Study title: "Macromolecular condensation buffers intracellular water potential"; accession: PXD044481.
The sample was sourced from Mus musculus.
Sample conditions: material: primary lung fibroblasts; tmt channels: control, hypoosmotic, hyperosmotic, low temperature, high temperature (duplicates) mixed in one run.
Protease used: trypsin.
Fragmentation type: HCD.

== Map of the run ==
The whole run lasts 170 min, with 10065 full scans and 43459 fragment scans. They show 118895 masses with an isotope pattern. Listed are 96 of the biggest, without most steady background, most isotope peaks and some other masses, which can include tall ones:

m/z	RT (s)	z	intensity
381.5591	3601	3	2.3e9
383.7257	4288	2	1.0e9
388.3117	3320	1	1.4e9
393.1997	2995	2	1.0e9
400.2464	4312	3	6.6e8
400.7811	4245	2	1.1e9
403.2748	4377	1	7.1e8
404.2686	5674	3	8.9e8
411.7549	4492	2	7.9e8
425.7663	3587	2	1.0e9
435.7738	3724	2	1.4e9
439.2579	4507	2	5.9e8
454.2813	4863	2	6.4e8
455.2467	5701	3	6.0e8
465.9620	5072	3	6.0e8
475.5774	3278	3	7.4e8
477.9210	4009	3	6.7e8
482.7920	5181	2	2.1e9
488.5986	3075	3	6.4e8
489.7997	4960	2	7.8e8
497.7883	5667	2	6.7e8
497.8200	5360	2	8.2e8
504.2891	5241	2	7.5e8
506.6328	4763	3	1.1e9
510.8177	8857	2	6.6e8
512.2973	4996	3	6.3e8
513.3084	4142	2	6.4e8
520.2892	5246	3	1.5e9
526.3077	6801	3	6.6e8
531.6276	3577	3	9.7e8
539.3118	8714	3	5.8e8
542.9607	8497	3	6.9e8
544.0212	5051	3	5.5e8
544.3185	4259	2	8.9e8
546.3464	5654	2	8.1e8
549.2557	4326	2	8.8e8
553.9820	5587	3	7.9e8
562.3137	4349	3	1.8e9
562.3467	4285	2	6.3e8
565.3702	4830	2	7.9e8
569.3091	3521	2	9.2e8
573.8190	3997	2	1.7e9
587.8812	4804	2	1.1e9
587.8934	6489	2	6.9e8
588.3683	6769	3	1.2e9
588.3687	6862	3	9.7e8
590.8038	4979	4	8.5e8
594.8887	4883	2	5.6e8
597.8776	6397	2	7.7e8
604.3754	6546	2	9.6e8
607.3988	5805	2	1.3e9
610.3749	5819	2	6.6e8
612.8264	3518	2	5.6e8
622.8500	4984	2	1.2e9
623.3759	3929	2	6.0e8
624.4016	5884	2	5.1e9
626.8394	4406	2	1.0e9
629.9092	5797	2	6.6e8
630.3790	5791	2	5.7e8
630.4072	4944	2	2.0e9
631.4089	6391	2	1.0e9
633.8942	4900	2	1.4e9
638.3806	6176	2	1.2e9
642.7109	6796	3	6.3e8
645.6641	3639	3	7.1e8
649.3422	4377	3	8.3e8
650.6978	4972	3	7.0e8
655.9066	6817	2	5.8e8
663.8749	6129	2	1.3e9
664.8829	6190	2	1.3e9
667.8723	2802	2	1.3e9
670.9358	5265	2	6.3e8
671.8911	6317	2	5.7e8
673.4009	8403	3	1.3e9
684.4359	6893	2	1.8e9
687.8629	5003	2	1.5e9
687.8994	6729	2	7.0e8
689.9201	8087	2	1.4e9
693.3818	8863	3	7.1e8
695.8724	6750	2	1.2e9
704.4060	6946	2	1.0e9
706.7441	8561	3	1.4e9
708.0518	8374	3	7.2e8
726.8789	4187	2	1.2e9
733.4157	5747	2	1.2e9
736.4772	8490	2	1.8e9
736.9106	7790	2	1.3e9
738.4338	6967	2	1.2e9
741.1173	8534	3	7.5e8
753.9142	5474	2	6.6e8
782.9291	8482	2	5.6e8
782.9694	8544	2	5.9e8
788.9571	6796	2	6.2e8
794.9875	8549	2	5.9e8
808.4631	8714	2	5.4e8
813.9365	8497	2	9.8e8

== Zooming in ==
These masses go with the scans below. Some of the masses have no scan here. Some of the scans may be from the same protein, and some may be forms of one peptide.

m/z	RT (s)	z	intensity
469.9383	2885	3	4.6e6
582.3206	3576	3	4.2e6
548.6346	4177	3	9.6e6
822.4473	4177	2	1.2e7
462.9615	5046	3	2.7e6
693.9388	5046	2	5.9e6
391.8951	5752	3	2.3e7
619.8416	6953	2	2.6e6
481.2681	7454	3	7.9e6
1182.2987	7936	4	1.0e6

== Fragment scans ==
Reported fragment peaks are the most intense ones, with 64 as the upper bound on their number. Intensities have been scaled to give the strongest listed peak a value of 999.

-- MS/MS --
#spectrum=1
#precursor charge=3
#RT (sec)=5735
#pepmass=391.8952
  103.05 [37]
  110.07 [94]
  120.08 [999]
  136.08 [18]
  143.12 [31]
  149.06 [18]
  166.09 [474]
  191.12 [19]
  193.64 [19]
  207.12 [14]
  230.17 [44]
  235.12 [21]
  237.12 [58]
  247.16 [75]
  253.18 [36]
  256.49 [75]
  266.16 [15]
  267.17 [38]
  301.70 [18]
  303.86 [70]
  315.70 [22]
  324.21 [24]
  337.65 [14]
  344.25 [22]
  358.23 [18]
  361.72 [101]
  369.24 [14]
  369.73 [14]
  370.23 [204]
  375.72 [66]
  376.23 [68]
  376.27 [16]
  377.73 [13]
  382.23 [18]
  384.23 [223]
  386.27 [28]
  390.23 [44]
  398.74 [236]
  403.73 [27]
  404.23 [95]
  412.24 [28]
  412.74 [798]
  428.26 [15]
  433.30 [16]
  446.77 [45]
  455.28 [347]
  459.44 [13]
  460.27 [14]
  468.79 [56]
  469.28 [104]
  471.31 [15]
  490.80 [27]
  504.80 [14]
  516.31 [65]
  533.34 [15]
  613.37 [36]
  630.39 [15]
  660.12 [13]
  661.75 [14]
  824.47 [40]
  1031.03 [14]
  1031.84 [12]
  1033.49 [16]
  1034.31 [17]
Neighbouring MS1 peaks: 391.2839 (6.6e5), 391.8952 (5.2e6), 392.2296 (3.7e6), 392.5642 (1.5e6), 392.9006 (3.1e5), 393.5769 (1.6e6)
ID: (tmt)-RFPHGIAF
Reliability: high, 99%
Other possibilities: none close
Source protein: Alpha-N-acetylgalactosaminidase (Naga, Q9QWR8)
Interpreted peaks:
- y(1) +F, 166.09
- y(2) +A, 237.12
- b(1) +(tmt)-R, 386.27
- b(1)++, 193.64
- b(2) +F, 533.34
- b(2)++, 267.17
- b(3) +P, 630.39
- b(3)++, 315.70
- b(4)++ +H, 384.23
- b(5) +G, 824.47
- b(5)++, 412.74
- b(6)++ +I, 469.28
- b(7)++ +A, 504.80
- b(2)-NH3, 516.31
- b(3)-NH3, 613.37
- b(4)-NH3++, 375.72
- b(5)-H2O++, 403.73
- b(5)-NH3++, 404.23
- b(6)-H2O++, 460.27
- int PH-CO, 207.12
- int PH, 235.12
- Imm-H, 110.07
- Imm-F, 120.08
- tag ion, 230.17

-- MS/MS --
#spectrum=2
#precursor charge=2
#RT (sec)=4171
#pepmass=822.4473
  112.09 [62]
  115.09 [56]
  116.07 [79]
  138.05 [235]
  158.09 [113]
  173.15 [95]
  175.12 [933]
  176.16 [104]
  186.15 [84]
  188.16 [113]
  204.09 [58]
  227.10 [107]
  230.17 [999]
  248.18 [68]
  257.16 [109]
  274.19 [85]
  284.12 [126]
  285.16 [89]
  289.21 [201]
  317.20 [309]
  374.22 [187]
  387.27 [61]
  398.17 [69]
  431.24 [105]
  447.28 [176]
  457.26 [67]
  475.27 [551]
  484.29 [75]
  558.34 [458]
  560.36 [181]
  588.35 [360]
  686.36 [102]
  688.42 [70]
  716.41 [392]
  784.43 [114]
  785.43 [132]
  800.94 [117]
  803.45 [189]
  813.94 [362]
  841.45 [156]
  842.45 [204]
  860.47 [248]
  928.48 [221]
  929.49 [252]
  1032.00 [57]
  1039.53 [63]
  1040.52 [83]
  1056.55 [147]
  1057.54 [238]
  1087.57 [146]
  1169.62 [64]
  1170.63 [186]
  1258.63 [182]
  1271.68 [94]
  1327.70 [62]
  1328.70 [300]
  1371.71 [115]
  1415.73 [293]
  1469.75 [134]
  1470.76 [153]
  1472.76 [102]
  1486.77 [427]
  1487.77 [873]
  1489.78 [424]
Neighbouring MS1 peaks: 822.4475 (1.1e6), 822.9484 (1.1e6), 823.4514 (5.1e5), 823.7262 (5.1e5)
ID: (tmt)-SGTIQSGPEGNLVR
Reliability: high, 99%
Other possibilities: none close
Source protein: Volume-regulated anion channel subunit LRRC8C (Lrrc8c, Q8R502)
Interpreted peaks:
- y(1) +R, 175.12
- y(2) +V, 274.19
- y(3) +L, 387.27
- y(5) +GN, 558.34
- y(7) +PE, 784.43
- y(8) +G, 841.45
- y(9) +S, 928.48
- y(10) +Q, 1056.55
- y(11) +I, 1169.62
- y(13) +GT, 1327.70
- b(1) +(tmt)-S, 317.20
- b(2) +G, 374.22
- b(3) +T, 475.27
- b(4) +I, 588.35
- b(5) +Q, 716.41
- b(6) +S, 803.45
- b(7) +G, 860.47
- y(1)-NH3, 158.09
- y(2)-NH3, 257.16
- y(4)-NH3, 484.29
- b(3)-H2O, 457.26
- b(6)-H2O, 785.43
- b(7)-H2O, 842.45
- a(1), 289.21
- a(3), 447.28
- a(4), 560.36
- a(5), 688.42
- int PE, 227.10
- int GPE, 284.12
- int GNL, 285.16
- int PEGN, 398.17
- Imm-R-NH3, 112.09
- tag ion, 230.17
- y(9) 13C, 929.49

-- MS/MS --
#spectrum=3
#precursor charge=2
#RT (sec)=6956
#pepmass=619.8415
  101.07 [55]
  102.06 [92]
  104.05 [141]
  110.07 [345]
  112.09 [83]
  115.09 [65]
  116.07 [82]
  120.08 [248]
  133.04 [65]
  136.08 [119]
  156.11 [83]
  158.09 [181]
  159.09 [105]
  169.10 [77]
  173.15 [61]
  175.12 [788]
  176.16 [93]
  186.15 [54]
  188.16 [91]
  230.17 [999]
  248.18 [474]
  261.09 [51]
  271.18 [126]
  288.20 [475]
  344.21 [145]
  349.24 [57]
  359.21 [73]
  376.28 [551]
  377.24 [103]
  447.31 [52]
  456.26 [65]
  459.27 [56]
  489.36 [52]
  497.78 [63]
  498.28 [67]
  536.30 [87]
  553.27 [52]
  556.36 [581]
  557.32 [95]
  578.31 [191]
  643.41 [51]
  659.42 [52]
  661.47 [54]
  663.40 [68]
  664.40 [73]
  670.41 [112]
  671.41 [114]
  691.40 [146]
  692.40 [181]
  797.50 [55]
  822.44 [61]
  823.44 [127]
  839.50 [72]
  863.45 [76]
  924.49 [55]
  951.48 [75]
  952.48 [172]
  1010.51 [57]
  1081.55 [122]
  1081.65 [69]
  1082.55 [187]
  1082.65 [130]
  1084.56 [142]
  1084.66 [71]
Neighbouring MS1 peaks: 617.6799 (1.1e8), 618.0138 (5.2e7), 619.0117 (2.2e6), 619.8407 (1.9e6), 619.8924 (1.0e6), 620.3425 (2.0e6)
ID: (tmt)-FSNIMEIR
Reliability: high, 98%
Other possibilities: none close
Source protein: Solute carrier family 35 member F5 (Slc35f5, Q8R314)
Interpreted peaks:
- y(1) +R, 175.12
- y(2) +I, 288.20
- b(1) +(tmt)-F, 377.24
- b(3) +SN, 578.31
- b(4) +I, 691.40
- b(5) +M, 822.44
- b(6) +E, 951.48
- y(1)-NH3, 158.09
- y(2)-NH3, 271.18
- a(1), 349.24
- a(4), 663.40
- Imm-E, 102.06
- Imm-M, 104.05
- Imm-R-NH3, 112.09
- Imm-F, 120.08
- tag ion, 230.17

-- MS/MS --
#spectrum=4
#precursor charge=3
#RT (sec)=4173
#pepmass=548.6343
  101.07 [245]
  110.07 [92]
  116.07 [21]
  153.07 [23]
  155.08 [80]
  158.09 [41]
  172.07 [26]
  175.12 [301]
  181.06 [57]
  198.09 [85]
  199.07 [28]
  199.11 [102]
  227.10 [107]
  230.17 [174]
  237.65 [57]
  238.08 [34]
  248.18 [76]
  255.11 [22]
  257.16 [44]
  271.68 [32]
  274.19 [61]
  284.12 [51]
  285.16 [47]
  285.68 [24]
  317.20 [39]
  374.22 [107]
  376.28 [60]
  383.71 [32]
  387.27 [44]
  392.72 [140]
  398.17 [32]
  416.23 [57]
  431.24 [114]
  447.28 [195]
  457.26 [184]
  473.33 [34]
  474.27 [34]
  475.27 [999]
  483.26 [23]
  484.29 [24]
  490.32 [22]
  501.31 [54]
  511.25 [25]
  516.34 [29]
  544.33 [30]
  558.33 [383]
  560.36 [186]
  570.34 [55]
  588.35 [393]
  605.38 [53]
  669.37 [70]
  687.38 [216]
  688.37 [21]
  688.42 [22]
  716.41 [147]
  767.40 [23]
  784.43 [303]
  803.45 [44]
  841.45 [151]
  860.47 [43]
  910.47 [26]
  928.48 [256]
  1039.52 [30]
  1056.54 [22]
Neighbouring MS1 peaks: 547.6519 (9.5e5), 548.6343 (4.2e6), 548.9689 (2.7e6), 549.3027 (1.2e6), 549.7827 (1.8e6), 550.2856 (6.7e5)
Same neutral mass as scan 2, at another charge and at about the same time. The peaks in common include that scan's y(1), y(2), y(3), y(5), y(7), y(8), y(9) and y(10).
ID: (tmt)-SGTIQSGPEGNLVR
Reliability: high, 99%
Other possibilities: none close
Source protein: Volume-regulated anion channel subunit LRRC8C (Lrrc8c, Q8R502)
Interpreted peaks:
- y(1) +R, 175.12
- y(2) +V, 274.19
- y(3) +L, 387.27
- y(4) +N, 501.31
- y(5) +G, 558.33
- y(6) +E, 687.38
- y(7) +P, 784.43
- y(7)++, 392.72
- y(8) +G, 841.45
- y(9) +S, 928.48
- y(10) +Q, 1056.54
- b(1) +(tmt)-S, 317.20
- b(2) +G, 374.22
- b(3) +T, 475.27
- b(4) +I, 588.35
- b(5) +Q, 716.41
- b(6) +S, 803.45
- b(7) +G, 860.47
- y(1)-NH3, 158.09
- y(2)-NH3, 257.16
- y(4)-NH3, 484.29
- y(6)-H2O, 669.37
- y(7)-NH3, 767.40
- y(7)-H2O++, 383.71
- y(9)-H2O, 910.47
- y(10)-NH3, 1039.52
- b(3)-H2O, 457.26
- b(4)-H2O, 570.34
- a(3), 447.28
- a(4), 560.36
- a(5), 688.42
- int GP, 155.08
- int GN, 172.07
- int PE-CO, 199.11
- int PE, 227.10
- int GPE, 284.12
- int GNL, 285.16
- int PEGN, 398.17
- int PEGNL, 511.25
- Imm-Q, 101.07
- tag ion, 230.17

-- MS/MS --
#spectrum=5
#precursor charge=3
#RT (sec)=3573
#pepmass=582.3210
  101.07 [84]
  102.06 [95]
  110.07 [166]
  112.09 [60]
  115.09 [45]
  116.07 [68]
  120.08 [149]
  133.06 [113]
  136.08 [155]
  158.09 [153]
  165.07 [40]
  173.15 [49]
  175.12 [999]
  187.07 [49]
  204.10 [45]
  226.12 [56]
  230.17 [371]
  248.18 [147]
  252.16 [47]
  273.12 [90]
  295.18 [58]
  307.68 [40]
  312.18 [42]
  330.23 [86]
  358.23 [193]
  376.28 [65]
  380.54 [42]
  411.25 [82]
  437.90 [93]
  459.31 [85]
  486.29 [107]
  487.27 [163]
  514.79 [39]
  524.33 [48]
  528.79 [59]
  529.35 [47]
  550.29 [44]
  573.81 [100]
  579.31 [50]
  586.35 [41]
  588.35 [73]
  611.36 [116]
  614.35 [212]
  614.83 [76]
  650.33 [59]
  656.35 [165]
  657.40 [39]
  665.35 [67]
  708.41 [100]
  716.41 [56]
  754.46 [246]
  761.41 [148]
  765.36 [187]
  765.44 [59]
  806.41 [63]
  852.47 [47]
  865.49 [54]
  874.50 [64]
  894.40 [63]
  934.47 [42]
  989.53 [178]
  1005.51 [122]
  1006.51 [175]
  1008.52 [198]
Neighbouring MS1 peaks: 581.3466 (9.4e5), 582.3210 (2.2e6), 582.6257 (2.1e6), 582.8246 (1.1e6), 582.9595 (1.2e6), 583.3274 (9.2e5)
ID: TK(tmt)EAGM(ox)QPQLQIR
Reliability: high, 99%
Other possibilities: none close
Source protein: Hypoxia up-regulated protein 1 (Hyou1, Q9JKR6)
Interpreted peaks:
- y(1) +R, 175.12
- y(4) +LQI, 529.35
- y(5) +Q, 657.40
- y(6) +P, 754.46
- y(10)++, 579.31
- b(2) +TK(tmt), 459.31
- b(3) +E, 588.35
- b(5) +AG, 716.41
- b(10)++, 665.35
- y(1)-NH3, 158.09
- y(7)-NH3, 865.49
- b(10)-H2O++, 656.35
- Imm-Q, 101.07
- Imm-E, 102.06
- Imm-R-NH3, 112.09
- tag ion, 230.17

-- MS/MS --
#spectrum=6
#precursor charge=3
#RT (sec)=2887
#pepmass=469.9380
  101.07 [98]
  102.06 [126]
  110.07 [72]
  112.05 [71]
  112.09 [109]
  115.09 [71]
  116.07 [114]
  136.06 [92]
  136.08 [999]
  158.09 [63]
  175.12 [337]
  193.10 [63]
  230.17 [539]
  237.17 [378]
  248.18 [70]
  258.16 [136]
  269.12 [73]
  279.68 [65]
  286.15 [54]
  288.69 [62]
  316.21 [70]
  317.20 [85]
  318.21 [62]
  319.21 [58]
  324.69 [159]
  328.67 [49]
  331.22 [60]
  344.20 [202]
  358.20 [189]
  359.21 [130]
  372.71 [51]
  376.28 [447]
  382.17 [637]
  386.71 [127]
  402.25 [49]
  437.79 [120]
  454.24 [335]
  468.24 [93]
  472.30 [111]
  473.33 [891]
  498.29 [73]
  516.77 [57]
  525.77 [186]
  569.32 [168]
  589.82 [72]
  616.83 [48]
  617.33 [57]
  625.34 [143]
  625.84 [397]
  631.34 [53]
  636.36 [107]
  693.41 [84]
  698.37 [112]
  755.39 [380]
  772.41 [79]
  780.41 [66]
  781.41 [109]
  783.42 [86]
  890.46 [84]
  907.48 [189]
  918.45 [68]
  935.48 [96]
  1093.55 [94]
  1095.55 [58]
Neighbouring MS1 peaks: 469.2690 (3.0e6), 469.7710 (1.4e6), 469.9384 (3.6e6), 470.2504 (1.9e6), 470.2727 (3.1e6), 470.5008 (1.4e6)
ID: (tmt)-ERAEGYPK(tmt)
Reliability: high, 99%
Other possibilities: none close
Source protein: Alpha-N-acetylgalactosaminidase (Naga, Q9QWR8)
Interpreted peaks:
- y(1) +K(tmt), 376.28
- y(2) +P, 473.33
- y(2)++, 237.17
- y(4) +GY, 693.41
- b(1) +(tmt)-E, 359.21
- b(2)++ +R, 258.16
- b(4)++ +AE, 358.20
- b(5) +G, 772.41
- b(5)++, 386.71
- b(6) +Y, 935.48
- b(6)++, 468.24
- b(7)++ +P, 516.77
- b(2)-NH3, 498.29
- b(3)-NH3, 569.32
- b(4)-NH3, 698.37
- b(5)-NH3, 755.39
- b(6)-NH3, 918.45
- a(1), 331.22
- a(6), 907.48
- Imm-E, 102.06
- Imm-R-NH3, 112.09
- Imm-Y, 136.08
- tag ion, 230.17

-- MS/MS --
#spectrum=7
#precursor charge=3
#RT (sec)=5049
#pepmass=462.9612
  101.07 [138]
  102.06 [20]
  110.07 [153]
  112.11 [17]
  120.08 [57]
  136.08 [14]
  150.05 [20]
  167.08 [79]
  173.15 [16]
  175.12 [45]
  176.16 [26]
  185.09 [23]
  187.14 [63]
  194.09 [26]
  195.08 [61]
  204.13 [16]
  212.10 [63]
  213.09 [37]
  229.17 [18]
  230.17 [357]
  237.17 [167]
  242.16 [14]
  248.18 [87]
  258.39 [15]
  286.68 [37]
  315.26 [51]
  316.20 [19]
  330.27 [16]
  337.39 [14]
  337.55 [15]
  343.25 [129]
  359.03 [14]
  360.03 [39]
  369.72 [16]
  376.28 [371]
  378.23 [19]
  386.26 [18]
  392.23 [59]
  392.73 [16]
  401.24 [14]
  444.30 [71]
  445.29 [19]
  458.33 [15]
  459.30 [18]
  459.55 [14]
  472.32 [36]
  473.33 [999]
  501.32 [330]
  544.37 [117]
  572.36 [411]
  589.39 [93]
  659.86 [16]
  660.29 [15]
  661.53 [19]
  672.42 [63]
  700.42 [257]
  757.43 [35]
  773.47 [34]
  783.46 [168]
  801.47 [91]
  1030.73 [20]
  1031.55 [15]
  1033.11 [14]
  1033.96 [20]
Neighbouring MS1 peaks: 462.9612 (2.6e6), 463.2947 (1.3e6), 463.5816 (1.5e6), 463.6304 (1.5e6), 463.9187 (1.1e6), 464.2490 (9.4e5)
ID: (tmt)-ITGAQTLPK(tmt)
Reliability: high, 99%
Other possibilities: none close
Source protein: Volume-regulated anion channel subunit LRRC8D (Lrrc8d, Q8BGR2)
Interpreted peaks:
- y(1) +K(tmt), 376.28
- y(2) +P, 473.33
- y(2)++, 237.17
- b(1) +(tmt)-I, 343.25
- b(2) +T, 444.30
- b(3) +G, 501.32
- b(4) +A, 572.36
- b(5) +Q, 700.42
- b(6) +T, 801.47
- b(6)-H2O, 783.46
- a(1), 315.26
- a(4), 544.37
- a(5), 672.42
- a(6), 773.47
- Imm-Q, 101.07
- tag ion, 230.17

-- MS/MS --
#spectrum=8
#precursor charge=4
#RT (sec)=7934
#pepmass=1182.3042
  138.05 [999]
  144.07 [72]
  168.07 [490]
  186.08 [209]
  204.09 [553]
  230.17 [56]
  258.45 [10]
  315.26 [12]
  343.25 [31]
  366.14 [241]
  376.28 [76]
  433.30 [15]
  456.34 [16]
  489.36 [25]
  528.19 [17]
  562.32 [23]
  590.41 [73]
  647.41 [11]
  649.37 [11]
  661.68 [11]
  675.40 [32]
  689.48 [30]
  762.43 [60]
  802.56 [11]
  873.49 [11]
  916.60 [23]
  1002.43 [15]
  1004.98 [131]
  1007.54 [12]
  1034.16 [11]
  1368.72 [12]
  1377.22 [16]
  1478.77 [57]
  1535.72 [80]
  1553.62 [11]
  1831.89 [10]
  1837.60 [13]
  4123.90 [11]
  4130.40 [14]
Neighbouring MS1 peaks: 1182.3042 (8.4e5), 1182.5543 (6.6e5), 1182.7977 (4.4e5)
ID: (tmt)-AFNISPNDTSSGSC(cam)GINLVTLK(tmt) plus an N-glycan near 1972 Da; its composition is open, taking the precursor as the M+1 isotope peak
Reliability: fairly high, 90%
Other possibilities: none close
Source protein: Lysosome-associated membrane glycoprotein 1 (Lamp1, P11438)
Interpreted peaks:
- y(1) +K(tmt), 376.28
- y(2) +L, 489.36
- y(3) +T, 590.41
- y(4) +V, 689.48
- y(5) +L, 802.56
- y(6) +N, 916.60
- b(3) +(tmt)-AFN, 562.32
- b(4) +I, 675.40
- b(5) +S, 762.43
- a(4), 647.41
- ox HexNAc fragment, 138.05
- ox HexNAc fragment, 144.07
- ox HexNAc-2H2O, 168.07
- ox HexNAc-H2O, 186.08
- ox HexNAc, 204.09
- ox HexHexNAc, 366.14
- ox Hex2HexNAc, 528.19
- Y0++, 1377.22
- Y1++, 1478.77
- tag ion, 230.17

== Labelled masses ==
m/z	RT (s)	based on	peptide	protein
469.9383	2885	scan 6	(tmt)-ERAEGYPK(tmt)	Naga
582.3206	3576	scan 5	TK(tmt)EAGM(ox)QPQLQIR	Hyou1
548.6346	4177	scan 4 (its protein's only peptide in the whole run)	(tmt)-SGTIQSGPEGNLVR	Lrrc8c (rests on one peptide)
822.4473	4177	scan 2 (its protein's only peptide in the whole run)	(tmt)-SGTIQSGPEGNLVR	Lrrc8c (rests on one peptide)
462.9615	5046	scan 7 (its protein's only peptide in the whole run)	(tmt)-ITGAQTLPK(tmt)	Lrrc8d (rests on one peptide)
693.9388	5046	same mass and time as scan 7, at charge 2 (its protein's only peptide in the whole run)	(tmt)-ITGAQTLPK(tmt)	Lrrc8d (rests on one peptide)
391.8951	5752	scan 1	(tmt)-RFPHGIAF	Naga
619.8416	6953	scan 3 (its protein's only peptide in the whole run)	(tmt)-FSNIMEIR	Slc35f5 (rests on one peptide)
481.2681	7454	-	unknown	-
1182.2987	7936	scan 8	(tmt)-AFNISPNDTSSGSC(cam)GINLVTLK(tmt) plus an N-glycan near 1972 Da; its composition is open, taking the precursor as the M+1 isotope peak	Lamp1

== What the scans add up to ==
- Scans 1 and 6: 2 peptides of Alpha-N-acetylgalactosaminidase (Naga, Q9QWR8). These scans cover residues 97-104 and 164-171 of its 415 residues.